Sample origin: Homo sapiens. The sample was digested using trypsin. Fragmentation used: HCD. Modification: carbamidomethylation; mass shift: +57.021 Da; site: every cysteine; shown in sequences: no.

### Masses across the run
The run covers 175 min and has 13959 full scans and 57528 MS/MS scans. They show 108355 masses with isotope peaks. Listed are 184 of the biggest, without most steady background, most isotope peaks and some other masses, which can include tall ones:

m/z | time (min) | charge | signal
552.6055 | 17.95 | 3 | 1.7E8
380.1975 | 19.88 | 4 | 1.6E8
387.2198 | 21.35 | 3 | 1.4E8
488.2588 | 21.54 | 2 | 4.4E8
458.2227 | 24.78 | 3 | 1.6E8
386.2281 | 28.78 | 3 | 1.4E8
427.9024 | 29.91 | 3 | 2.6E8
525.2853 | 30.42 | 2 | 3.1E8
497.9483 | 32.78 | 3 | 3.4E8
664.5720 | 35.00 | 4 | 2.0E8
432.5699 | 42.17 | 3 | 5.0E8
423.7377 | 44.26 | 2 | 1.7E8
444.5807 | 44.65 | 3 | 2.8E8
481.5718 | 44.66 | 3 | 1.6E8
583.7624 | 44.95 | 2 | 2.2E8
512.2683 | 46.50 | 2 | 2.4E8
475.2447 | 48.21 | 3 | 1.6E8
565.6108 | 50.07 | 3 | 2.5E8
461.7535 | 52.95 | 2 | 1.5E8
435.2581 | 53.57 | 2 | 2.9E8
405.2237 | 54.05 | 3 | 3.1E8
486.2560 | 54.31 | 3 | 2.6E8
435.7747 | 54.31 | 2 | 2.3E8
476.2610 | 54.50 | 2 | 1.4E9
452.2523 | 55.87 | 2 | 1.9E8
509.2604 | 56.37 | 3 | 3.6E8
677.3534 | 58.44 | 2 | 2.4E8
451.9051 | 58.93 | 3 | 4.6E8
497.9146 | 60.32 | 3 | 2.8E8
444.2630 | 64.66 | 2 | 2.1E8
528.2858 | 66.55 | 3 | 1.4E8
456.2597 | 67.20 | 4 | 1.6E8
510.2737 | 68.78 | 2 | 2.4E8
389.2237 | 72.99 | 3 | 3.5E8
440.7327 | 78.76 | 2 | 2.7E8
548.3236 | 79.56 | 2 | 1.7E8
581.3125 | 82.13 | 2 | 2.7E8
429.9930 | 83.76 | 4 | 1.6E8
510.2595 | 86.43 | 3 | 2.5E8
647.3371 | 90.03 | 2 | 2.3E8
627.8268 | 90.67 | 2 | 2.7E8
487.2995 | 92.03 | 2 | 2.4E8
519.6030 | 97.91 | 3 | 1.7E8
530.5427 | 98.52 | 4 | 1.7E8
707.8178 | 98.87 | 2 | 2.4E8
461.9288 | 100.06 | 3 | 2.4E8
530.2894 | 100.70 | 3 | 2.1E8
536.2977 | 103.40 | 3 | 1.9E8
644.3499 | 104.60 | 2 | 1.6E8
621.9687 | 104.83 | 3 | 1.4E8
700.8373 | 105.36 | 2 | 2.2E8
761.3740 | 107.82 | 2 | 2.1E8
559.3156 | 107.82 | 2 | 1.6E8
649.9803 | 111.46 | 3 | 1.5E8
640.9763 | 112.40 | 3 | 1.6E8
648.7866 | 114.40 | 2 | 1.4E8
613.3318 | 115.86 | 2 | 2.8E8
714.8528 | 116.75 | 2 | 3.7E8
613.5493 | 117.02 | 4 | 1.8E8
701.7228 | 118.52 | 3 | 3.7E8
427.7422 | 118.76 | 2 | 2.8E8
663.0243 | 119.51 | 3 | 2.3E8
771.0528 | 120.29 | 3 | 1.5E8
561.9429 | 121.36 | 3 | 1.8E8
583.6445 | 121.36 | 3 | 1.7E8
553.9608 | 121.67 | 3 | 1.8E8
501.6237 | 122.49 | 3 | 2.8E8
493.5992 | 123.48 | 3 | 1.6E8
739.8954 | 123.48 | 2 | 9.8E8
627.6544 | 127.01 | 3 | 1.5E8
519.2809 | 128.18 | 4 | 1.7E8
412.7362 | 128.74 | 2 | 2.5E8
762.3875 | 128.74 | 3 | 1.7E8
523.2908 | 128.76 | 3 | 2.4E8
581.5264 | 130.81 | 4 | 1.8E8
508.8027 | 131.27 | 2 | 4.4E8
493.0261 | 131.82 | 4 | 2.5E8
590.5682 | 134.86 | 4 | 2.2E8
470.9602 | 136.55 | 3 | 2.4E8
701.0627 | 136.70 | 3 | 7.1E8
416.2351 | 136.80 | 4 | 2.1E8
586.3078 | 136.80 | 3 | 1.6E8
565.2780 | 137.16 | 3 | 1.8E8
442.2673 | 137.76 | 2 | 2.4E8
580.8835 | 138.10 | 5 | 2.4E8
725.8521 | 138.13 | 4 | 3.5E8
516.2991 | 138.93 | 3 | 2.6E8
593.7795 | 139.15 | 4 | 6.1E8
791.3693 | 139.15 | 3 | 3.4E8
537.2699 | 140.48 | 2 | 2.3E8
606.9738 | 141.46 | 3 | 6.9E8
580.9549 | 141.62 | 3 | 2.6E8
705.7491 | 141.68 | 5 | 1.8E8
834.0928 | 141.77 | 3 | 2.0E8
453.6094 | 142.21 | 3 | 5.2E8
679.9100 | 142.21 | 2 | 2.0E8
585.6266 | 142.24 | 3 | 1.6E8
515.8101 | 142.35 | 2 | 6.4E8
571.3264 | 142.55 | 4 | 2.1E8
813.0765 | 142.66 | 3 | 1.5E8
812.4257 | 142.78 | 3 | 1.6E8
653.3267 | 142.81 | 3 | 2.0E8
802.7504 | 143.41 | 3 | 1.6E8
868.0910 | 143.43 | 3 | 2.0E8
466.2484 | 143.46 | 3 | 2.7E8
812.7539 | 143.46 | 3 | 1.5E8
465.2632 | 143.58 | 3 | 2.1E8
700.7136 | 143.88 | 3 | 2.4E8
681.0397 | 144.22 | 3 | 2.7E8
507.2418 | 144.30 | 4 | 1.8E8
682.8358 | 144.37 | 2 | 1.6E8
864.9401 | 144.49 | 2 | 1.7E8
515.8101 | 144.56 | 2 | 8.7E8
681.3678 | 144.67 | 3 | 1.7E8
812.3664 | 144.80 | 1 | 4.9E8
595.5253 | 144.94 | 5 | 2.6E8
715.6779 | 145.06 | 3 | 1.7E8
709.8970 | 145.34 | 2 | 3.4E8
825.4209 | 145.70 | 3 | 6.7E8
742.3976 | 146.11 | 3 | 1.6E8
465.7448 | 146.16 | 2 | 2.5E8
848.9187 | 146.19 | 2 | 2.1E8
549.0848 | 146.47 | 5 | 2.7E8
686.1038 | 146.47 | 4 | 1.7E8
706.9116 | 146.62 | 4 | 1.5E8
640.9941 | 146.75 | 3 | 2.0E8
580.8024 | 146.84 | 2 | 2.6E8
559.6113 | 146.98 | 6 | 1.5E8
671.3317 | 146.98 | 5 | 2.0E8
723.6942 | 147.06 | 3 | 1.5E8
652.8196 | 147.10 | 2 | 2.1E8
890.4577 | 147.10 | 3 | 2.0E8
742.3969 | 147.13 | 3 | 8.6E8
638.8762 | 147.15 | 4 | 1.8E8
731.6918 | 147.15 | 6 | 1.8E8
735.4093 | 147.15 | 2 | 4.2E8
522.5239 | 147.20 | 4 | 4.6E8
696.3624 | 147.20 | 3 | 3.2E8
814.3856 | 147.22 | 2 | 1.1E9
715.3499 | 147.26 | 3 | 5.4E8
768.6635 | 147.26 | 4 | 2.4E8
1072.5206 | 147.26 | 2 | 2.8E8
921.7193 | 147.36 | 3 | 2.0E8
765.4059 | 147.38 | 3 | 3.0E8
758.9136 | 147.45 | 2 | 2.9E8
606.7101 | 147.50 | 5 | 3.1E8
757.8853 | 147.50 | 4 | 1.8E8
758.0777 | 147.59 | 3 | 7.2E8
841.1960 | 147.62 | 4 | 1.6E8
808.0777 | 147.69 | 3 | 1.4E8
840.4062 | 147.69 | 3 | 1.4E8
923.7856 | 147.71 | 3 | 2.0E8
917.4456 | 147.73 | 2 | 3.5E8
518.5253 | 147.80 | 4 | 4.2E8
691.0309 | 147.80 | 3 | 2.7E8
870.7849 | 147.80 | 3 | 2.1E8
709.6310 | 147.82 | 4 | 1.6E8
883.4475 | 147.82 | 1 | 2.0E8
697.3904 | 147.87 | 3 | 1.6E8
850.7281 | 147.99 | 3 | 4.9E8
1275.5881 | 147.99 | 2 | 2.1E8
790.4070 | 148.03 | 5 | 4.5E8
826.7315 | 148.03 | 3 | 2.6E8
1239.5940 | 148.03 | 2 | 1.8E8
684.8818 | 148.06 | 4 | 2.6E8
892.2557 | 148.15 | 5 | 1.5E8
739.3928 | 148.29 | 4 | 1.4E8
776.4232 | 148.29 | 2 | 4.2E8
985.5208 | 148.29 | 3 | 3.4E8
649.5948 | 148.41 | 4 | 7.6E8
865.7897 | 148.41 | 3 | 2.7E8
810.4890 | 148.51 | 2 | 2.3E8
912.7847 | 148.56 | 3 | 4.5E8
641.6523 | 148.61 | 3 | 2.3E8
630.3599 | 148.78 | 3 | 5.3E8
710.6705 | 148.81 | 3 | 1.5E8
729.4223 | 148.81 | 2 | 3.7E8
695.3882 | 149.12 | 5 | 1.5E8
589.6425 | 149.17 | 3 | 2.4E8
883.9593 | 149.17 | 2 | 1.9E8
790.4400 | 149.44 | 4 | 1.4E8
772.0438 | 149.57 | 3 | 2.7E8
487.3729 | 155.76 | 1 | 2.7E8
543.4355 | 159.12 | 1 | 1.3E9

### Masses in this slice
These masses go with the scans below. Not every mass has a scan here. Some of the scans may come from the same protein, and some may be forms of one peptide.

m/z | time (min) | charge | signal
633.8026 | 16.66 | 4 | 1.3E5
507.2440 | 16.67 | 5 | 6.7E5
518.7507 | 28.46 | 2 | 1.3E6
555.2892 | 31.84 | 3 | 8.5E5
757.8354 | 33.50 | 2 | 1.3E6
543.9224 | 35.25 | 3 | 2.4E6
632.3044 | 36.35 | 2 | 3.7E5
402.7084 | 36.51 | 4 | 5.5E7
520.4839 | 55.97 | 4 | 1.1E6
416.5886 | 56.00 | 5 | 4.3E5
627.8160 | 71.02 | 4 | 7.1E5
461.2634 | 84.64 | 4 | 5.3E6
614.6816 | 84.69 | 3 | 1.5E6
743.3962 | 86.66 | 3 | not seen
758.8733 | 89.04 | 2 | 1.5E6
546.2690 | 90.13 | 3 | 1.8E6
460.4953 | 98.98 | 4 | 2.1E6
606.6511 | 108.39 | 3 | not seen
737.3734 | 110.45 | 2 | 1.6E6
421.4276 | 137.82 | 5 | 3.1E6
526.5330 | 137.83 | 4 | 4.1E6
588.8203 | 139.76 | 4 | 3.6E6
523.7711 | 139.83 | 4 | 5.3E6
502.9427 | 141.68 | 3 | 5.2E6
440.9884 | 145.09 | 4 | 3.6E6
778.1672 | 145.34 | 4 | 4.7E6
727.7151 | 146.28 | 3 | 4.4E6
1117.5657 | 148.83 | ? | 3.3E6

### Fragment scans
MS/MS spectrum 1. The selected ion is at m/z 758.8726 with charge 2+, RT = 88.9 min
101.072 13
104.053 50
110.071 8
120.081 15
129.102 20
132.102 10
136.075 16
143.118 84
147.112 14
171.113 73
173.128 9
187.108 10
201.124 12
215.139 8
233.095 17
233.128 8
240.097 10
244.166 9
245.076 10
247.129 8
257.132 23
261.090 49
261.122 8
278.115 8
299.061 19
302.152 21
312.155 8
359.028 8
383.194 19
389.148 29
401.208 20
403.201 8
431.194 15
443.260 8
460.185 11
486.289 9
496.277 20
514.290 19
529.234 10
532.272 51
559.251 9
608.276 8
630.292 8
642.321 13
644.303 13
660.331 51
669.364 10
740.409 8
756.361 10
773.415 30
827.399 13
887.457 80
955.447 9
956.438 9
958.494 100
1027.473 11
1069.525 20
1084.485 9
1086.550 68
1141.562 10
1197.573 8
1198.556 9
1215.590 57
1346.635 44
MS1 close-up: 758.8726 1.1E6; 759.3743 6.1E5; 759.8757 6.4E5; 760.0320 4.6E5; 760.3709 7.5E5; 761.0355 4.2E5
Best match: AVMEQANLQREDI [very high]
From: Heat shock 70 kDa protein 4L (HSPA4L, O95757)
Peak identities:
y1	132.102
y2	247.129
y4	532.272
y5	660.331
y6	773.415
y7	887.457
y8	958.494
y9	1086.550
y10	1215.590
y11	1346.635
b2	171.113
b3	302.152
b4	431.194
b5	559.251
b6	630.292
y5-H2O	642.321
y9-NH3	1069.525
y10-H2O	1197.573
a2	143.118
a4	403.201
ME-CO internal	233.095
ED internal	245.076
ME internal	261.090
MEQ internal	389.148
MEQA internal	460.185
QRED internal	529.234
immonium Q	101.072
immonium M	104.053

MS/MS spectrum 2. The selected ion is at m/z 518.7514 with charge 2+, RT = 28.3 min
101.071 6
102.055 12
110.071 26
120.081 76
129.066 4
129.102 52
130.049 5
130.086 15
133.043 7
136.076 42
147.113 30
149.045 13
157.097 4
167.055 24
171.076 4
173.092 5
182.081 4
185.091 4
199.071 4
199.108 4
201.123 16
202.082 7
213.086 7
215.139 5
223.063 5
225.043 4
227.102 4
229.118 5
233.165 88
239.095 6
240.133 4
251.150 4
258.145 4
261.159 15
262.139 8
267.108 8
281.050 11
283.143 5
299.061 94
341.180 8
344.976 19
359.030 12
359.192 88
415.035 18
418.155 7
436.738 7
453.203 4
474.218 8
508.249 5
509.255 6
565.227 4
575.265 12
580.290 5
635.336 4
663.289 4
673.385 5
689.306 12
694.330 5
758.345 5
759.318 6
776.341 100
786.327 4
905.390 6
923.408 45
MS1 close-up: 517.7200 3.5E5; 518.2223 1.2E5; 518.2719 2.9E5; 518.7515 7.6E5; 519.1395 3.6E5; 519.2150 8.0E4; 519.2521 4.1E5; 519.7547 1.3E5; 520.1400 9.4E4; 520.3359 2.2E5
Best match: IFSNTDPDK [very high]
From: Endoribonuclease LACTB2 (LACTB2, Q53H82)
Peak identities:
y1	147.113
y2	262.139
y3	359.192
y4	474.218
y5	575.265
y6	689.306
y7	776.341
y8	923.408
b2	261.159
y1-H2O	129.102
y1-NH3	130.086
y3-H2O	341.180
y7-NH3	759.318
y8-H2O	905.390
y8-H2O++	453.203
a2	233.165
DP-CO internal	185.091
SN internal	202.082
DP internal	213.086
SNTD internal	418.155
immonium F	120.081

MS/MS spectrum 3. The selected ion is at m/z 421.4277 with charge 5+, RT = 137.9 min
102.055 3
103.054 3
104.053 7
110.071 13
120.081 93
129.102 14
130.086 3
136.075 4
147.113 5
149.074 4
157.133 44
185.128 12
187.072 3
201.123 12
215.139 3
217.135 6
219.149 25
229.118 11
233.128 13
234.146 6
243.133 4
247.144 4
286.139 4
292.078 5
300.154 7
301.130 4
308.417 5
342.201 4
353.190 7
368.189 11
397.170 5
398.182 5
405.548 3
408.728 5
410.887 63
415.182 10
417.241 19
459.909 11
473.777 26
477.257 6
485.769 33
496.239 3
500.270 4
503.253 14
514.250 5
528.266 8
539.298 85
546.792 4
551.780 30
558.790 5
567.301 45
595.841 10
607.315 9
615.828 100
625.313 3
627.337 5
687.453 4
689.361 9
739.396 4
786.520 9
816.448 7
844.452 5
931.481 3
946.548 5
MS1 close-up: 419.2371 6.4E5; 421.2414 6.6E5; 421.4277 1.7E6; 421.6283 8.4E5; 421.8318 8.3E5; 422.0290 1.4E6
Best match: LDLEGVVFPYHPRGGRYK [very high]
From: Hyaluronan and proteoglycan link protein 4 (HAPLN4, Q86UW8)
Peak identities:
y1	147.113
y7++	417.241
y8++	485.769
y9++	567.301
y10++	615.828
y10+++	410.887
y11++	689.361
y11+++	459.909
y15^5	353.190
b2	229.118
b3	342.201
b5	528.266
b6	627.337
y1-H2O	129.102
y1-NH3	130.086
y7-NH3	816.448
y7-NH3++	408.728
y8-NH3++	477.257
y9-NH3++	558.790
y10-NH3++	607.315
a2	201.123
a5	500.270
EG internal	187.072
LE-CO internal	215.139
VF-CO internal	219.149
LE internal	243.133
VF internal	247.144
EGV internal	286.139
LEG internal	300.154
YH internal	301.130
PYH internal	398.182
DLEG internal	415.182
immonium E	102.055
immonium H	110.071
immonium F	120.081
immonium Y	136.075

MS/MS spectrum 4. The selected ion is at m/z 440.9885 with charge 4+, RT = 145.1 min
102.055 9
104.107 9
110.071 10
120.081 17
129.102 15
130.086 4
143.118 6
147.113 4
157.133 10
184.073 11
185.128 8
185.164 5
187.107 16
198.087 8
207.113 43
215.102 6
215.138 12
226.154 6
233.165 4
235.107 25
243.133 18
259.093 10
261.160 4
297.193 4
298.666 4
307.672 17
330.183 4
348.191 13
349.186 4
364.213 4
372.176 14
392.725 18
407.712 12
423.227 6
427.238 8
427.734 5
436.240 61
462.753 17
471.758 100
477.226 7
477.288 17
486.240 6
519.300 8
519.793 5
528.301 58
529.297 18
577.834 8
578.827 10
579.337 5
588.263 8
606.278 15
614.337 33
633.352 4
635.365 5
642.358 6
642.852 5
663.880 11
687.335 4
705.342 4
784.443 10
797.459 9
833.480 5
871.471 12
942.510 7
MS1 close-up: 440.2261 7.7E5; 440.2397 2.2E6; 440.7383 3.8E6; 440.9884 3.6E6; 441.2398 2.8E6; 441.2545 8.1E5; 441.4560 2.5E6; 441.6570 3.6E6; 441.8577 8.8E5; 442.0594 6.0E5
Best match: SFLEEVLASGLHSRSK selected as M+1 [very high]
From: Vacuolar protein sorting-associated protein 45 (VPS45, Q9NRW7)
Peak identities:
y1	147.113
y5	614.337
y5++	307.672
y6++	364.213
y7	784.443
y7++	392.725
y8	871.471
y8++	436.240
y9	942.510
y9++	471.758
y10++	528.301
y11++	577.834
y12++	642.358
b2	235.107
b3	348.191
b5	606.278
b6	705.342
y1-H2O	129.102
y1-NH3	130.086
y5-H2O++	298.666
y8-H2O++	427.238
y9-H2O++	462.753
y10-H2O++	519.300
y12-H2O++	633.352
b3-H2O	330.183
b5-H2O	588.263
b6-H2O	687.335
a2	207.113
LA-CO internal	157.133
LA internal	185.128
LE-CO internal	215.138
FL-CO internal	233.165
LE internal	243.133
EE internal	259.093
FL internal	261.160
LEE internal	372.176
immonium E	102.055
immonium H	110.071
immonium F	120.081

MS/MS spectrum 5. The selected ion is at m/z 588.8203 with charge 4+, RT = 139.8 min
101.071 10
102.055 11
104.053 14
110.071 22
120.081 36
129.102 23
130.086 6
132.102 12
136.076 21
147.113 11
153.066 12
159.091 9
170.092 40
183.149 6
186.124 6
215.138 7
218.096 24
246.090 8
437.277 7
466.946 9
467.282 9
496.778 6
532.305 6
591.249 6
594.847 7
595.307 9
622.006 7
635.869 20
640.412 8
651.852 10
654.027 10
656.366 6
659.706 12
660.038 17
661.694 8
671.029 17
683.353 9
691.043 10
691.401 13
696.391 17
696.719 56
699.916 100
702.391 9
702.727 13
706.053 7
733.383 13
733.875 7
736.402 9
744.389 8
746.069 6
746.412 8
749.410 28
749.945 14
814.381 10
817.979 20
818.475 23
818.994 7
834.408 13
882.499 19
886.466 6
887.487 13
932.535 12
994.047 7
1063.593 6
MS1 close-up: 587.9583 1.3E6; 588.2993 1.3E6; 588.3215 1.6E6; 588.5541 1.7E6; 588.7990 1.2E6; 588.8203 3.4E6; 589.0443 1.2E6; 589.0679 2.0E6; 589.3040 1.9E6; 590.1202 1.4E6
Best match: NMQNVEHVPLSLDRAMRLVK selected as M+2 [high]
From: Proteasome subunit beta type-1 (PSMB1, P20618)
Peak identities:
y1	147.113
y7++	437.277
y10++	594.847
y12++	699.916
y12+++	466.946
y14++	817.979
y15++	882.499
y17+++	659.706
y18+++	702.391
y19+++	746.069
b2	246.090
y1-H2O	129.102
y1-NH3	130.086
y12-NH3++	691.401
a2	218.096
immonium Q	101.071
immonium E	102.055
immonium M	104.053
immonium H	110.071
y12+++ isotope	467.282
y17+++ isotope	660.038
y18+++ isotope	702.727
y14++ isotope	818.475

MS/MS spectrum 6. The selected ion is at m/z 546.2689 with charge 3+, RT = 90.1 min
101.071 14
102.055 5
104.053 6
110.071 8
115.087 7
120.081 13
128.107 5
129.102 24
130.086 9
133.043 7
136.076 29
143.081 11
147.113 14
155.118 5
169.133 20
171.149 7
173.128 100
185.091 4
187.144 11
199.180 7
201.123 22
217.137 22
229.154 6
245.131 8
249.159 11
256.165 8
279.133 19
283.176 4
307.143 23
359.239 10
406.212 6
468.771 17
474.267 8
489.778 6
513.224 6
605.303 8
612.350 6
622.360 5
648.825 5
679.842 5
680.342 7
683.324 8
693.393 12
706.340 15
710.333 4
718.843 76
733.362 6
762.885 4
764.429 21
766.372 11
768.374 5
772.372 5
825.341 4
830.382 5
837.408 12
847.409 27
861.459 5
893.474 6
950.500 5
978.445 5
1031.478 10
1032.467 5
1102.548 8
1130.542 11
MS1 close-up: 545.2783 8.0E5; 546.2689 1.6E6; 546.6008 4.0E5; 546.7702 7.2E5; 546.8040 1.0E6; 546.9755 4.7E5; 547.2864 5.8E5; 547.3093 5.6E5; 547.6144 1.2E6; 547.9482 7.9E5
Best match: TVAARALECMQVCK [very high]
From: Serine dehydratase-like (SDSL, Q96GA7)
Peak identities:
y1	147.113
y2	307.143
y3	406.212
y6	825.341
y11++	683.324
y12++	718.843
y13++	768.374
b2	201.123
y1-H2O	129.102
y1-NH3	130.086
y12-NH3++	710.333
a2	173.128
immonium Q	101.071
immonium E	102.055
immonium M	104.053
immonium C(cam)	133.043

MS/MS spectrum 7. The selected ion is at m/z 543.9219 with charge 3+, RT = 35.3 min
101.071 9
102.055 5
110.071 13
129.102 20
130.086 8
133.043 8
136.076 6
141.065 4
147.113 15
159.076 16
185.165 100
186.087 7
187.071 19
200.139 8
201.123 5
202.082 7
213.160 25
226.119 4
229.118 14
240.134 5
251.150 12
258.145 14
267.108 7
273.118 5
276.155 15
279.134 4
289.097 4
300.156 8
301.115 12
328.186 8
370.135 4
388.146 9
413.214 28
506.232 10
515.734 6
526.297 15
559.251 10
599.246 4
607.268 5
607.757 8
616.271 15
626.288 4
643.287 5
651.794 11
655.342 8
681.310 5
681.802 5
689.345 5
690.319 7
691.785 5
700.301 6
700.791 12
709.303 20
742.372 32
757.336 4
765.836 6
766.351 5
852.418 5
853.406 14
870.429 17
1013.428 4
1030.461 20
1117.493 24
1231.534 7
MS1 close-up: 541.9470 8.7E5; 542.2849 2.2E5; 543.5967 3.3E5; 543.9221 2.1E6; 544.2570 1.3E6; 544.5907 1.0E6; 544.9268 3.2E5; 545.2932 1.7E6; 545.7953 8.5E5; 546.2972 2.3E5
Best match: VLDANSCQSELHEK [very high]
From: Serine/threonine-protein kinase MARK2 (MARK2, Q7KZI7)
Peak identities:
y1	147.113
y2	276.155
y3	413.214
y4	526.297
y5	655.342
y6	742.372
y7	870.429
y8	1030.461
y8++	515.734
y9	1117.493
y9++	559.251
y10	1231.534
y10++	616.271
y11++	651.794
y12++	709.303
b2	213.160
b3	328.186
y1-H2O	129.102
y1-NH3	130.086
y2-H2O	258.145
y7-H2O	852.418
y7-NH3	853.406
y8-NH3	1013.428
y10-H2O++	607.268
y10-NH3++	607.757
y12-H2O++	700.301
y12-NH3++	700.791
y13-NH3++	757.336
a2	185.165
DA-CO internal	159.076
AN internal	186.087
DA internal	187.071
LD-CO internal	201.123
NS internal	202.082
LD internal	229.118
LH internal	251.150
HE internal	267.108
ANS internal	273.118
CQ internal	289.097
LDA internal	300.156
DAN internal	301.115
DANS internal	388.146
immonium Q	101.071
immonium E	102.055
immonium H	110.071
immonium C(cam)	133.043

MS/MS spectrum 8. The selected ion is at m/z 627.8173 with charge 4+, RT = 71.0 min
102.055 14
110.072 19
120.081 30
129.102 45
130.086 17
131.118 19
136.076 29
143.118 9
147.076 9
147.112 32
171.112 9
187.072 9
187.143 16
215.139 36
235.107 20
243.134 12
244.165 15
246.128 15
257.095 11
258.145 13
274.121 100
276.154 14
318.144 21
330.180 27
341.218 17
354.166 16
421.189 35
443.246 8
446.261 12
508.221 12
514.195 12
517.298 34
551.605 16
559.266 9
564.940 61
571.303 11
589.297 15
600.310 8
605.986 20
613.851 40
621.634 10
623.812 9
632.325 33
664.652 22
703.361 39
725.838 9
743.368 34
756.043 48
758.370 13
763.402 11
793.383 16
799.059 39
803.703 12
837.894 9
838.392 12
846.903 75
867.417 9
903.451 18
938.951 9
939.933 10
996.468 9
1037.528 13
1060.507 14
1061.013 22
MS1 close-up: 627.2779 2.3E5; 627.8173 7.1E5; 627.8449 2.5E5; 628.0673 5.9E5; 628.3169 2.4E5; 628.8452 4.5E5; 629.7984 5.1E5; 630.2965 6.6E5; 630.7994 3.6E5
Best match: IETQRDIHQRANDDLADAGLEK [very high]
From: Ras-related GTP-binding protein C (RRAGC, Q9HB90) (or a close relative)
Peak identities:
y1	147.112
y2	276.154
y4	446.261
y5	517.298
y6	632.325
y7	703.361
y14++	758.370
y15+++	551.605
y16+++	589.297
y20+++	756.043
y21+++	799.059
b2	243.134
b6	743.368
b14++	846.903
b14+++	564.940
b15++	903.451
b17++	996.468
b17+++	664.652
b19++	1060.507
y1-H2O	129.102
y1-NH3	130.086
y2-H2O	258.145
b14-H2O++	837.894
b14-NH3++	838.392
a2	215.139
GL-CO internal	143.118
GL internal	171.112
AD internal	187.072
immonium E	102.055
immonium H	110.072
b19++ isotope	1061.013

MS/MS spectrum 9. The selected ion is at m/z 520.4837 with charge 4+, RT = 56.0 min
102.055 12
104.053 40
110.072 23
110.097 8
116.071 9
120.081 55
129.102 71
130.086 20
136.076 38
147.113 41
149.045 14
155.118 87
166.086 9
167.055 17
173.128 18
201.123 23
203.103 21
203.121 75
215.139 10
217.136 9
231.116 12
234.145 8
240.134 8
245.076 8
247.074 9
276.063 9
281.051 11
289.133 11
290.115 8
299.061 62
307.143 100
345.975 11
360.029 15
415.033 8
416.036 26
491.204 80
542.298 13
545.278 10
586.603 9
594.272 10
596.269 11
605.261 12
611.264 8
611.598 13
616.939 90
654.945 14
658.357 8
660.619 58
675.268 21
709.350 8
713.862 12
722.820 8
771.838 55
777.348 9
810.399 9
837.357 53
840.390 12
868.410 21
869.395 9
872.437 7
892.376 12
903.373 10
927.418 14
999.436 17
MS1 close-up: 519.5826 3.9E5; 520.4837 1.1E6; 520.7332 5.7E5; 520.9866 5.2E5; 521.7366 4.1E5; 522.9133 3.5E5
Best match: VMSQRHMIDGRWCDCK [high]
From: TAR DNA-binding protein 43 (TARDBP, Q13148)
Peak identities:
y1	147.113
y2	307.143
y7++	491.204
y9++	605.261
y14+++	616.939
y15+++	660.619
b2	231.116
y1-H2O	129.102
y1-NH3	130.086
y2-H2O	289.133
y2-NH3	290.115
a2	203.121
immonium M	104.053
immonium H	110.072

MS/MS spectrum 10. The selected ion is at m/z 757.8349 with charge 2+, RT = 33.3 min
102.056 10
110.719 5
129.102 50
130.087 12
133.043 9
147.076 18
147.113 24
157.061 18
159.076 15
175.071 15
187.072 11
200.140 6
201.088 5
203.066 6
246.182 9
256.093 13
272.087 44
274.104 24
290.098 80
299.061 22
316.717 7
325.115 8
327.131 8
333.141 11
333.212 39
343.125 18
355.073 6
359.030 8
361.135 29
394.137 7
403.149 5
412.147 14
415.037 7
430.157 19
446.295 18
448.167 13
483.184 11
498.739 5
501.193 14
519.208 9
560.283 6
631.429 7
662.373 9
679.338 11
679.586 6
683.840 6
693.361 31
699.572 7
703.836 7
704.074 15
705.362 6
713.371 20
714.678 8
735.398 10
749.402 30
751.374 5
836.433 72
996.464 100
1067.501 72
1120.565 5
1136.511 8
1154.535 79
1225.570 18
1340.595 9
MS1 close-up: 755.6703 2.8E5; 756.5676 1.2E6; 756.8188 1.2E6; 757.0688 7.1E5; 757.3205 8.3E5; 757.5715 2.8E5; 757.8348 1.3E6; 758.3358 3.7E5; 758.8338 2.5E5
Best match: SSDASACSSSEISVK [very high]
From: Isoform 5 of cAMP-dependent protein kinase catalytic subunit beta (PRKACB, P22694-5)
Peak identities:
y1	147.113
y2	246.182
y3	333.212
y4	446.295
y6	662.373
y7	749.402
y8	836.433
y9	996.464
y9++	498.739
y10	1067.501
y11	1154.535
y12	1225.570
y13	1340.595
b2	175.071
b3	290.098
b4	361.135
b5	448.167
b6	519.208
y1-H2O	129.102
y1-NH3	130.087
b2-H2O	157.061
b3-H2O	272.087
b4-H2O	343.125
b5-H2O	430.157
b6-H2O	501.193
a2	147.076
a4	333.141
AS internal	159.076
DA internal	187.072
SD internal	203.066
SDA-H2O internal	256.093
SDA internal	274.104
immonium E	102.056
immonium C(cam)	133.043

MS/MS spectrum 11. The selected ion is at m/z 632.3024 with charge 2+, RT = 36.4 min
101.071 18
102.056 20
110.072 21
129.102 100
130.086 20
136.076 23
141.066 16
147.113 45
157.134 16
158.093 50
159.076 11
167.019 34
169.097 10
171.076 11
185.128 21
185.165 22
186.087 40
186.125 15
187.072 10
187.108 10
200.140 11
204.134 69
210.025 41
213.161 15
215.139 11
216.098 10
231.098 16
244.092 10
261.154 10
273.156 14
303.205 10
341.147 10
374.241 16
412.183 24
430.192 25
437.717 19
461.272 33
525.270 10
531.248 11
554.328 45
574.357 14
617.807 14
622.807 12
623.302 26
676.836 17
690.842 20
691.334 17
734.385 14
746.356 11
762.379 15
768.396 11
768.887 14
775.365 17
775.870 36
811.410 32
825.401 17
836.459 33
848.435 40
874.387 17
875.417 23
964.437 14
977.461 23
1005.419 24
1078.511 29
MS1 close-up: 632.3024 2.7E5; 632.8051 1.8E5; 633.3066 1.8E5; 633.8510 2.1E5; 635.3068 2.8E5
Best match: NATENCISAVGK [very high]
From: Importin-5 (IPO5, O00410)
Peak identities:
y1	147.113
y2	204.134
y3	303.205
y4	374.241
y5	461.272
y6	574.357
y7	734.385
y8	848.435
y9	977.461
y10	1078.511
b2	186.087
y1-H2O	129.102
y1-NH3	130.086
y2-H2O	186.125
y2-NH3	187.108
y10-NH3++	531.248
a2	158.093
precursor-H2O++	623.302
immonium E	102.056

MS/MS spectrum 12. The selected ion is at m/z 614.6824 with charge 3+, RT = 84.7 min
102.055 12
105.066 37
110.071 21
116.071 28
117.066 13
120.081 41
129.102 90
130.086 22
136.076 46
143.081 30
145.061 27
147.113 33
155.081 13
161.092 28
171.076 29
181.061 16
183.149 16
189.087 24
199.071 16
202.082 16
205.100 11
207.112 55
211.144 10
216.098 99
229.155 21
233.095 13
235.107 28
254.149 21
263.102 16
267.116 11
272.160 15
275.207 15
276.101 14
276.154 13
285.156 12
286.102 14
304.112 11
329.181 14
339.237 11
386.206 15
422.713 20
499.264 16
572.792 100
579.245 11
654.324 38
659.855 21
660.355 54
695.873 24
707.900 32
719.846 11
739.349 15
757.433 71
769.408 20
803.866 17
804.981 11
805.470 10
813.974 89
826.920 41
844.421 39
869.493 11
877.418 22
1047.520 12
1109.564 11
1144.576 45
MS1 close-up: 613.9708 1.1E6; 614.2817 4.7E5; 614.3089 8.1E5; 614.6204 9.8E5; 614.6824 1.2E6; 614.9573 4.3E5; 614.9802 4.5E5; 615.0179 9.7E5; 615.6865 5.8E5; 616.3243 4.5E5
Best match: SQIVTNVRNTIHGFKK [high]
From: Heat shock 70 kDa protein 4L (HSPA4L, O95757)
Peak identities:
y1	147.113
y2	275.207
y12++	707.900
y13++	757.433
y14++	813.974
b2	216.098
b3	329.181
y1-H2O	129.102
y1-NH3	130.086
y15-NH3++	869.493
b2-NH3	199.071
immonium H	110.071
immonium F	120.081

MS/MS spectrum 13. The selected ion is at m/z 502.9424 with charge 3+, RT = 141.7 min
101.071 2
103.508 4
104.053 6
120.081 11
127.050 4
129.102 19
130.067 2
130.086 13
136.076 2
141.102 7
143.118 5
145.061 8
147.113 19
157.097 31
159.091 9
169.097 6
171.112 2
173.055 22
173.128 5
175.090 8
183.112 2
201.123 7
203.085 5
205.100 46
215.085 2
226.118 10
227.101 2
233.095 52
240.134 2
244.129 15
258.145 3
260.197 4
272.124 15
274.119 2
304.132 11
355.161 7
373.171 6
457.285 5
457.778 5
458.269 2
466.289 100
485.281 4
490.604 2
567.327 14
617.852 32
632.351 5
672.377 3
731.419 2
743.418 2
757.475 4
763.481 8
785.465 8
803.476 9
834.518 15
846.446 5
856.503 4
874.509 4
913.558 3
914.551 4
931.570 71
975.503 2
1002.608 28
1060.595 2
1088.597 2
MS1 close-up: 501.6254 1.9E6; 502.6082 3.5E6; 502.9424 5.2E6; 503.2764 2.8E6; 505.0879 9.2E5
Best match: DGVTMAPAFRLSLK selected as M+1 [very high]
From: Fibronectin type III and SPRY domain-containing protein 1 (FSD1, Q9BTV5)
Peak identities:
y1	147.113
y2	260.197
y6	763.481
y7	834.518
y8	931.570
y8++	466.289
y9	1002.608
y10++	567.327
y11++	617.852
b2	173.055
b3	272.124
b4	373.171
y1-H2O	129.102
y1-NH3	130.086
y8-H2O	913.558
y8-NH3	914.551
y8-H2O++	457.285
y8-NH3++	457.778
b4-H2O	355.161
a2	145.061
a3	244.129
AP-CO internal	141.102
GV internal	157.097
AP internal	169.097
VT-CO internal	173.128
MA-CO internal	175.090
VT-H2O internal	183.112
VT internal	201.123
MA internal	203.085
TM-CO internal	205.100
TM-H2O internal	215.085
TM internal	233.095
APA internal	240.134
GVT internal	258.145
TMA internal	304.132
PAFRLS internal	672.377
immonium M	104.053
immonium F	120.081

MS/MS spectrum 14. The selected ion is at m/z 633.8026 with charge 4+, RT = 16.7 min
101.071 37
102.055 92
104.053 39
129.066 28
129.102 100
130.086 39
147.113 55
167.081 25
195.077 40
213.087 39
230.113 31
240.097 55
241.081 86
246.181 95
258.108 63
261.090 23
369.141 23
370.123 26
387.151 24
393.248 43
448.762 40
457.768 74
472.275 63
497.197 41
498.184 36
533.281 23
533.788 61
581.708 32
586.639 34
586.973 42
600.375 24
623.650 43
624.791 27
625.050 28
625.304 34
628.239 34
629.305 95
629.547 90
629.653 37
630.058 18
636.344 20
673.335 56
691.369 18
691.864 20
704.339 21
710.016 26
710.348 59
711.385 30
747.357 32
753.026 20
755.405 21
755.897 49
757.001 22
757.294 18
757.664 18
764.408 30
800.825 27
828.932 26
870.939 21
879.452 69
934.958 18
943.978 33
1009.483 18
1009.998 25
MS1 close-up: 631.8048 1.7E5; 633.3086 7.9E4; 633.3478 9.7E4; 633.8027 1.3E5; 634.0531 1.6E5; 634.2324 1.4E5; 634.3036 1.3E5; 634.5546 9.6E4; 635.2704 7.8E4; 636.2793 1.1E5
Best match: QEEQMETEQQNKDEGKKPEVK [very high]
From: PC4 and SFRS1-interacting protein (PSIP1, O75475)
Peak identities:
y1	147.113
y2	246.181
y4	472.275
y5	600.375
y7++	393.248
y8++	457.768
y11++	636.344
y13++	764.408
y14++	828.932
y15++	879.452
y15+++	586.639
y16++	943.978
y16+++	629.653
y17+++	673.335
b2	258.108
b3	387.151
y1-H2O	129.102
y1-NH3	130.086
y8-H2O++	448.762
y12-H2O++	691.369
y12-NH3++	691.864
y13-H2O++	755.405
y13-NH3++	755.897
y15-NH3++	870.939
b2-H2O	240.097
b2-NH3	241.081
b3-H2O	369.141
b3-NH3	370.123
b4-H2O	497.197
b4-NH3	498.184
b5-H2O	628.239
b13-H2O++	800.825
a1	101.071
a2	230.113
precursor-H2O++++	629.305
precursor-NH3++++	629.547
ME internal	261.090
immonium E	102.055
immonium M	104.053
y15+++ isotope	586.973

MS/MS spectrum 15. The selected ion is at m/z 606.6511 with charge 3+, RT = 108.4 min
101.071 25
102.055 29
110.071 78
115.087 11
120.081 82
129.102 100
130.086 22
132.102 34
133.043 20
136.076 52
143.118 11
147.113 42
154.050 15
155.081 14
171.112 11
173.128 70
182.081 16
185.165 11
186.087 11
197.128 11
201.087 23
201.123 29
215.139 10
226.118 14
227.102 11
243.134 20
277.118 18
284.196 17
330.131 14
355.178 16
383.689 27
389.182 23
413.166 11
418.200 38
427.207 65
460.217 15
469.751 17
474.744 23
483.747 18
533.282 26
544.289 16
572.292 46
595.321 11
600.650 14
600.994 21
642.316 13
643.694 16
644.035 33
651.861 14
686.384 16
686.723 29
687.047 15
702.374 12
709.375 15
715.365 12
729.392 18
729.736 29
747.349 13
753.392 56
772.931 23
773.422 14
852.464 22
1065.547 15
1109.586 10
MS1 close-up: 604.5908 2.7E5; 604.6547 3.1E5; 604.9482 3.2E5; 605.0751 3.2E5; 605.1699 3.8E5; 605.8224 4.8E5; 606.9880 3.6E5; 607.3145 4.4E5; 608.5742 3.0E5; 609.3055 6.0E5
Best match: RWGTAHGSIVPYQAFK [high]
From: Succinyl-CoA:glutarate CoA-transferase (SUGCT, Q9HAC7)
Peak identities:
y1	147.113
y6	753.392
y7	852.464
y10	1109.586
b5	572.292
b6++	355.178
b7++	383.689
b8++	427.207
b9++	483.747
b10	1065.547
b10++	533.282
y1-H2O	129.102
y1-NH3	130.086
b8-H2O++	418.200
b9-H2O++	474.744
precursor-H2O+++	600.650
SI-CO internal	173.128
VP internal	197.128
SI internal	201.123
PYQ internal	389.182
PYQA internal	460.217
immonium Q	101.071
immonium H	110.071
immonium F	120.081
immonium Y	136.076

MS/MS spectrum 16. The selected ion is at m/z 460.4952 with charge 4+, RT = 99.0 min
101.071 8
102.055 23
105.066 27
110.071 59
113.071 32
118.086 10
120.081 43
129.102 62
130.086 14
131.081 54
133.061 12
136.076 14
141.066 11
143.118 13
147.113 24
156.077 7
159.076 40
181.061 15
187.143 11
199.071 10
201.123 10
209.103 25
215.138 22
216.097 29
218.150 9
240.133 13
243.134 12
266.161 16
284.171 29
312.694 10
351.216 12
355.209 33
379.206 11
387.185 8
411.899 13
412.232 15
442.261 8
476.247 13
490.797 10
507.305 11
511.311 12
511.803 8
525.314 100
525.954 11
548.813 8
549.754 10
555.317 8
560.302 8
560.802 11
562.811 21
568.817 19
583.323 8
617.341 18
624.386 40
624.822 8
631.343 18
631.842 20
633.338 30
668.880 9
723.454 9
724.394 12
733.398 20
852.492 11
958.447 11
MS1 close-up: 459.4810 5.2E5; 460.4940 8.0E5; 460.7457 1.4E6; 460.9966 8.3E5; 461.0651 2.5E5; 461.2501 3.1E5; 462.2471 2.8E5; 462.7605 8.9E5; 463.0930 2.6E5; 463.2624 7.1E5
Best match: GTSQENIEKEVVGIAHK [very high]
From: Phytanoyl-CoA dioxygenase, peroxisomal (PHYH, O14832)
Peak identities:
y1	147.113
y2	284.171
y3	355.209
y5	525.314
y6	624.386
y6++	312.694
y7	723.454
y8	852.492
y9++	490.797
y10++	555.317
y12++	668.880
y13++	733.398
b2	159.076
y1-H2O	129.102
y1-NH3	130.086
y2-H2O	266.161
y13-H2O++	724.394
b2-H2O	141.066
b10-H2O++	549.754
a2	131.081
AH internal	209.103
IE-CO internal	215.138
SQ internal	216.097
IE internal	243.134
GIAH internal	379.206
EKE internal	387.185
immonium Q	101.071
immonium E	102.055
immonium H	110.071

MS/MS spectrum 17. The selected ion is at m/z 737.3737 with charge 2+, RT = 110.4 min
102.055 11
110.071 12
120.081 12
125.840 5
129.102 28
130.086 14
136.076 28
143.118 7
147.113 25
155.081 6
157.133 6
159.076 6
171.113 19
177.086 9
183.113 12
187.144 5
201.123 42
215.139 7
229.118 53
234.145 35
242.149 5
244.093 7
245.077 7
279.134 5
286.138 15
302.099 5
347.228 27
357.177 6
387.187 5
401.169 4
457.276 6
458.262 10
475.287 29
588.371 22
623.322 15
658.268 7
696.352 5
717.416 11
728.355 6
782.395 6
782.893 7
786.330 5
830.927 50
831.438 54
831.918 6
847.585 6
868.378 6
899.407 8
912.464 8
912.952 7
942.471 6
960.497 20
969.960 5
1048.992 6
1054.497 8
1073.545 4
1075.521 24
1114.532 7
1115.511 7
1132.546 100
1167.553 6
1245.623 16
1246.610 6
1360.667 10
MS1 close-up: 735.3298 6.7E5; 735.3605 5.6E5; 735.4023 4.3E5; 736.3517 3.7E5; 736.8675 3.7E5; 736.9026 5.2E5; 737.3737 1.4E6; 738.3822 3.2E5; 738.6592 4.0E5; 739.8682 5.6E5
Best match: LDIGDENEIQLSK [very high]
From: Calcium-dependent secretion activator 2 (CADPS2, Q86UW7)
Peak identities:
y1	147.113
y2	234.145
y3	347.228
y4	475.287
y5	588.371
y6	717.416
y8	960.497
y9	1075.521
y10	1132.546
y11	1245.623
y11++	623.322
y12	1360.667
b2	229.118
y1-H2O	129.102
y1-NH3	130.086
y4-H2O	457.276
y4-NH3	458.262
y10-H2O	1114.532
y10-NH3	1115.511
a2	201.123
IG-CO internal	143.118
IG internal	171.113
IQ internal	242.149
EN internal	244.093
DE internal	245.077
DIG internal	286.138
GDE internal	302.099
NEI internal	357.177
DIGD internal	401.169
immonium E	102.055

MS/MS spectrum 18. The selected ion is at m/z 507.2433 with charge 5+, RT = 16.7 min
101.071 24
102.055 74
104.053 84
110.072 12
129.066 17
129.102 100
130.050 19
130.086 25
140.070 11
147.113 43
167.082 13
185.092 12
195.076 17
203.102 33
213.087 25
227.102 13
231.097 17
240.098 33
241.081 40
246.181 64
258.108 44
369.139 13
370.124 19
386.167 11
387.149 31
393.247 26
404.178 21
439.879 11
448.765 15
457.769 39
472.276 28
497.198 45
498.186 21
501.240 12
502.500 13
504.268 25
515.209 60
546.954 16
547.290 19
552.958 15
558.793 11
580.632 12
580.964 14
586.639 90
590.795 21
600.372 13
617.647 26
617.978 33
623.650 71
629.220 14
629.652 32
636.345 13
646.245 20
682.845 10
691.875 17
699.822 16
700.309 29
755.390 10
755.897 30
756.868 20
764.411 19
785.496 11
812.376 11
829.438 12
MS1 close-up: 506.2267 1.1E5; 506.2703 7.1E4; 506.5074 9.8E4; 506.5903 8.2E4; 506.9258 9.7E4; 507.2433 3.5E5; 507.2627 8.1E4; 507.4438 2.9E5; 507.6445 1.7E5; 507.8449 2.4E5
The same neutral mass as scan 14, at another charge and at about the same time. Shared peaks include scan 14's y4, y5, y7++, y8++, y11++, y13++, y15+++ and y16+++.
Best match: QEEQMETEQQNKDEGKKPEVK [very high]
From: PC4 and SFRS1-interacting protein (PSIP1, O75475)
Peak identities:
y1	147.113
y2	246.181
y4	472.276
y5	600.372
y7++	393.247
y8++	457.769
y11++	636.345
y13++	764.411
y14+++	552.958
y15+++	586.639
y16+++	629.652
b2	258.108
b3	387.149
b4	515.209
b5	646.245
y1-H2O	129.102
y1-NH3	130.086
y8-H2O++	448.765
y13-NH3++	755.897
b2-H2O	240.098
b2-NH3	241.081
b3-H2O	369.139
b3-NH3	370.124
b4-H2O	497.198
b4-NH3	498.186
b5-NH3	629.220
a1	101.071
ET-CO internal	203.102
ET-H2O internal	213.087
PE internal	227.102
ET internal	231.097
EQQ internal	386.167
immonium E	102.055
immonium M	104.053

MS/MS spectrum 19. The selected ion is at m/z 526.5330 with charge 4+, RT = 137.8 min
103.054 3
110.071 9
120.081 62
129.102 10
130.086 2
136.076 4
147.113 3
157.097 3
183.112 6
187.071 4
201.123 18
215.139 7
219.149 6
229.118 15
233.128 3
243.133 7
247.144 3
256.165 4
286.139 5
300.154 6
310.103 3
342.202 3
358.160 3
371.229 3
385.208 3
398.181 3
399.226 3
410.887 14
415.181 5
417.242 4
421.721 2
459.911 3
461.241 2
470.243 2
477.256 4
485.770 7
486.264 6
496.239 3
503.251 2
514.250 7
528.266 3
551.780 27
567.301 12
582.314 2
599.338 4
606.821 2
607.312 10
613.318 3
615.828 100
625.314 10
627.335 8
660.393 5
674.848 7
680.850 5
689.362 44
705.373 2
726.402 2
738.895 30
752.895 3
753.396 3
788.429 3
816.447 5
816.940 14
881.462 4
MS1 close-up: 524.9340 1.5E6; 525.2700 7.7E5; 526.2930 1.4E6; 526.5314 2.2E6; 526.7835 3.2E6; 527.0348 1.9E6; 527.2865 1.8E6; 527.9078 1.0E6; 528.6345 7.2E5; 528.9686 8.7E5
The same neutral mass as scan 3, at another charge and at about the same time. The peaks in common include that scan's y1, y7++, y8++, y9++, y10++, y10+++, y11++ and y11+++.
Best match: LDLEGVVFPYHPRGGRYK [very high]
From: Hyaluronan and proteoglycan link protein 4 (HAPLN4, Q86UW8)
Peak identities:
y1	147.113
y7++	417.242
y8++	485.770
y9++	567.301
y10++	615.828
y10+++	410.887
y11++	689.362
y11+++	459.911
y12++	738.895
y13++	788.429
y14++	816.940
y15++	881.462
b2	229.118
b3	342.202
b5	528.266
b6	627.335
b7	726.402
y1-H2O	129.102
y1-NH3	130.086
y7-NH3	816.447
y8-NH3++	477.256
y10-NH3++	607.312
y11-NH3++	680.850
b13-H2O++	753.396
a2	201.123
a6	599.338
GV internal	157.097
EG internal	187.071
LE-CO internal	215.139
VF-CO internal	219.149
LE internal	243.133
VF internal	247.144
GVV internal	256.165
EGV internal	286.139
LEG internal	300.154
DLE internal	358.160
EGVV internal	385.208
PYH internal	398.181
LEGV internal	399.226
DLEG internal	415.181
immonium H	110.071
immonium F	120.081
immonium Y	136.076

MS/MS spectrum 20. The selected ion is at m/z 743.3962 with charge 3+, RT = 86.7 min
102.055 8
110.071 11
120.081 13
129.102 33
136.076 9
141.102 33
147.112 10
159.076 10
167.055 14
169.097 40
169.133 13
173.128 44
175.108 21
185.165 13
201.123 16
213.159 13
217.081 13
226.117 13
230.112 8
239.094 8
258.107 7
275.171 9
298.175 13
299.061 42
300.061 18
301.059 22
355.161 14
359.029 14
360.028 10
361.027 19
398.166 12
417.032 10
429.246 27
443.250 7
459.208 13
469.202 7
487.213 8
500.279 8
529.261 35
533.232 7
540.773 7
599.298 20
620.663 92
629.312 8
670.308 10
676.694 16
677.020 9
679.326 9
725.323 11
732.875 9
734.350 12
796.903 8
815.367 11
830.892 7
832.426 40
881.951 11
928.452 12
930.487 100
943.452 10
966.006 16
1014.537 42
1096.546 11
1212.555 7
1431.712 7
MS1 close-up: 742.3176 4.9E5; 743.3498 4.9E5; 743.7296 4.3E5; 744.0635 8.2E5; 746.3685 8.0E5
Best match: SLPAPVAQRPDSPGGGLQAPGQK [very high]
From: Intracellular hyaluronan-binding protein 4 (HABP4, Q5JVS0)
Peak identities:
y1	147.112
y2	275.171
y4	429.246
y5	500.279
y15++	732.875
y16++	796.903
y17++	832.426
y18++	881.951
y19++	930.487
y20++	966.006
y21++	1014.537
y21+++	676.694
b2	201.123
b3	298.175
y1-H2O	129.102
a2	173.128
APG internal	226.117

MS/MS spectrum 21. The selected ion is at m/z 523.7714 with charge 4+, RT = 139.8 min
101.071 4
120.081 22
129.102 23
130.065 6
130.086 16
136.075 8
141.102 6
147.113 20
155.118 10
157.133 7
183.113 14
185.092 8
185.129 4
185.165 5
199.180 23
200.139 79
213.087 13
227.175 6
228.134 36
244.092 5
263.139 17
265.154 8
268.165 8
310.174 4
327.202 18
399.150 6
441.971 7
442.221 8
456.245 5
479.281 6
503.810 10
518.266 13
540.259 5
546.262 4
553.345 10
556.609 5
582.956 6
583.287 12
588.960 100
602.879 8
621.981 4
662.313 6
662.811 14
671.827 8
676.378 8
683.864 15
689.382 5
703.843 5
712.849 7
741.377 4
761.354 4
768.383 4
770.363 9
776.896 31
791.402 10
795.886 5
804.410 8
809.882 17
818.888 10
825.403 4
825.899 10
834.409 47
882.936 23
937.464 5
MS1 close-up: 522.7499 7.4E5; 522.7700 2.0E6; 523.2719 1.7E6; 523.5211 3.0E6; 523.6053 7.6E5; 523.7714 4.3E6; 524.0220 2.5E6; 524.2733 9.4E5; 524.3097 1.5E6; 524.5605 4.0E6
Best match: NLVPDADIQRFRNEFEK selected as M+1 [high]
From: Phytanoyl-CoA dioxygenase, peroxisomal (PHYH, O14832)
Peak identities:
y1	147.113
y10++	683.864
y10+++	456.245
y11++	741.377
y12++	776.896
y12+++	518.266
y13++	834.409
y13+++	556.609
y14++	882.936
y14+++	588.960
y14++++	441.971
y15+++	621.981
b2	228.134
b3	327.202
y1-H2O	129.102
y1-NH3	130.086
y12-NH3++	768.383
y13-H2O++	825.403
y13-NH3++	825.899
b3-NH3	310.174
a2	200.139
PD-CO internal	185.092
PD internal	213.087
NE internal	244.092
PDAD internal	399.150
immonium Q	101.071
immonium F	120.081
y14++++ isotope	442.221

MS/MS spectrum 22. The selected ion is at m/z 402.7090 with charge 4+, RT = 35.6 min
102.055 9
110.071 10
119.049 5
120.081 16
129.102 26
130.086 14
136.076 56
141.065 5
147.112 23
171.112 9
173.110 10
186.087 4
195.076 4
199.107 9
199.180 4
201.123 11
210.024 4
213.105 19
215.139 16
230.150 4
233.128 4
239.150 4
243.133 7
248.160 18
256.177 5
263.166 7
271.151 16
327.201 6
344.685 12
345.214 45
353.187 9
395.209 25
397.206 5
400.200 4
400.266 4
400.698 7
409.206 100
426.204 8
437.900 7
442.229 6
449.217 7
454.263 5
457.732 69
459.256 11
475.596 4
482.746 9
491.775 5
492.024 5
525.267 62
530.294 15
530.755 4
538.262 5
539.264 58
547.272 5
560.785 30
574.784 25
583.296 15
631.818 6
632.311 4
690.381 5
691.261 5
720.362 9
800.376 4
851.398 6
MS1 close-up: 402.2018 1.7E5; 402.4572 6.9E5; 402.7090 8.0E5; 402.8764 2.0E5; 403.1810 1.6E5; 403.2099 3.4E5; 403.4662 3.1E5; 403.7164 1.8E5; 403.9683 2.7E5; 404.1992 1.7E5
Best match: RGGNRFEPYANPTK selected as M+1 [high]
From: Heterogeneous nuclear ribonucleoprotein M (HNRNPM, P52272)
Peak identities:
y1	147.112
y2	248.160
y3	345.214
y3++	173.110
y4	459.256
y5	530.294
b3	271.151
b6++	344.685
b7++	409.206
b8++	457.732
b9++	539.264
b10++	574.784
y1-H2O	129.102
y1-NH3	130.086
y2-H2O	230.150
y3-H2O	327.201
y4-NH3	442.229
b7-NH3	800.376
b7-H2O++	400.200
b7-NH3++	400.698
b8-NH3++	449.217
b9-NH3++	530.755
PT-CO internal	171.112
AN internal	186.087
PT internal	199.107
immonium E	102.055
immonium F	120.081
immonium Y	136.076

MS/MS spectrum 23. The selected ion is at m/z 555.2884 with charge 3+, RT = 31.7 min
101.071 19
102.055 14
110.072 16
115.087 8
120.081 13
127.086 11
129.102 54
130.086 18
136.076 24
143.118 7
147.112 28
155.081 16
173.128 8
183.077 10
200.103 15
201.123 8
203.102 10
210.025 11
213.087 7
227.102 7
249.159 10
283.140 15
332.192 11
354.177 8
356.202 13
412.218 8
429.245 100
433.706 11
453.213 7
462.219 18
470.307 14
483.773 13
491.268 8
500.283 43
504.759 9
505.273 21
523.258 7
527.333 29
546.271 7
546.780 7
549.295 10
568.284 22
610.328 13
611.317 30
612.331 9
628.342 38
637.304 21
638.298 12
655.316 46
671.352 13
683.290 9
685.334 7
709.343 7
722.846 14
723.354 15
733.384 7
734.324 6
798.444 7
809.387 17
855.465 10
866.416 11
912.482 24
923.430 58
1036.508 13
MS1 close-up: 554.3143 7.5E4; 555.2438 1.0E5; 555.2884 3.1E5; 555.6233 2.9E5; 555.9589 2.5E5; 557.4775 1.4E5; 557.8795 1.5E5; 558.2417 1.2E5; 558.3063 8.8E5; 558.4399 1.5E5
Compared with scan 20, this peptide measures about 564.32 Da lighter. Shared peaks include that scan's y1, y4 and y5.
Best match: AQRPDSPGGGLQAPGQK [very high]
From: Intracellular hyaluronan-binding protein 4 (HABP4, Q5JVS0)
Peak identities:
y1	147.112
y3	332.192
y4	429.245
y5	500.283
y6	628.342
y8	798.444
y9	855.465
y10	912.482
y11++	505.273
b2	200.103
b3	356.202
b5	568.284
b6	655.316
b8	809.387
b9	866.416
b9++	433.706
b10	923.430
b10++	462.219
b11	1036.508
y1-H2O	129.102
y1-NH3	130.086
y4-NH3	412.218
y6-NH3	611.317
b2-NH3	183.077
b6-H2O	637.304
b10-H2O++	453.213
PG-CO internal	127.086
PG internal	155.081
PD internal	213.087
PGQ internal	283.140
QAPG internal	354.177
immonium Q	101.071

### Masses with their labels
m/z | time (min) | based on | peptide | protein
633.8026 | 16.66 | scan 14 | QEEQMETEQQNKDEGKKPEVK | PSIP1
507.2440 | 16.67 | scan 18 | QEEQMETEQQNKDEGKKPEVK | PSIP1
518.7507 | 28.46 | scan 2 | IFSNTDPDK | LACTB2
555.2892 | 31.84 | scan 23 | AQRPDSPGGGLQAPGQK | HABP4
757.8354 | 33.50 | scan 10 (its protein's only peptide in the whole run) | SSDASACSSSEISVK | PRKACB (rests on one peptide)
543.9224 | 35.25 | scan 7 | VLDANSCQSELHEK | MARK2
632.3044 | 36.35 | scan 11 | NATENCISAVGK | IPO5
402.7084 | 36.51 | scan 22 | RGGNRFEPYANPTK selected as M+1 | HNRNPM
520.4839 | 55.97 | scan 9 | VMSQRHMIDGRWCDCK | TARDBP
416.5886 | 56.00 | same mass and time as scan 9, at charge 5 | VMSQRHMIDGRWCDCK | TARDBP
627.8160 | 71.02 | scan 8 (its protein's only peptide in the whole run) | IETQRDIHQRANDDLADAGLEK | RRAGC (or a close relative) (rests on one peptide)
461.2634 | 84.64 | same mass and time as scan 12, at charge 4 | SQIVTNVRNTIHGFKK | HSPA4L
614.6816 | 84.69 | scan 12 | SQIVTNVRNTIHGFKK | HSPA4L
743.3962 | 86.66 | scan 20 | SLPAPVAQRPDSPGGGLQAPGQK | HABP4
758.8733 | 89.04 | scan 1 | AVMEQANLQREDI | HSPA4L
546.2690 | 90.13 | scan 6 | TVAARALECMQVCK | SDSL
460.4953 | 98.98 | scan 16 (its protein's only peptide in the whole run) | GTSQENIEKEVVGIAHK | PHYH (rests on one peptide)
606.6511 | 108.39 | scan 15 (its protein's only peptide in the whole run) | RWGTAHGSIVPYQAFK | SUGCT (rests on one peptide)
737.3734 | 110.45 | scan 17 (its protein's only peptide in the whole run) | LDIGDENEIQLSK | CADPS2 (rests on one peptide)
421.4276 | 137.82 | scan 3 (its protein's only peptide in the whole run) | LDLEGVVFPYHPRGGRYK | HAPLN4 (rests on one peptide)
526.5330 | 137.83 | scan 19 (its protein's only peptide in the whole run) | LDLEGVVFPYHPRGGRYK | HAPLN4 (rests on one peptide)
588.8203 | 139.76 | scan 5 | NMQNVEHVPLSLDRAMRLVK selected as M+2 | PSMB1
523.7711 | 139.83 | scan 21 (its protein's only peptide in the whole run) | NLVPDADIQRFRNEFEK selected as M+1 | PHYH (rests on one peptide)
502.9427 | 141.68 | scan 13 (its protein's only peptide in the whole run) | DGVTMAPAFRLSLK selected as M+1 | FSD1 (rests on one peptide)
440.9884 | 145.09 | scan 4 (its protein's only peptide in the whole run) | SFLEEVLASGLHSRSK selected as M+1 | VPS45 (rests on one peptide)
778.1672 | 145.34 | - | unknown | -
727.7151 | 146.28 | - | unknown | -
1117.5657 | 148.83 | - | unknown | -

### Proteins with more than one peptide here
- Scans 1 and 12: 2 peptides of Heat shock 70 kDa protein 4L (HSPA4L, O95757). These scans cover residues 54-69 and 323-335 of its 839 residues.
- Scans 16 and 21: 2 peptides of Phytanoyl-CoA dioxygenase, peroxisomal (PHYH, O14832). These scans cover residues 71-87 and 294-310 of its 338 residues.
- Scans 20 and 23: 2 peptides of Intracellular hyaluronan-binding protein 4 (HABP4, Q5JVS0). These scans cover residues 97-119 of its 413 residues.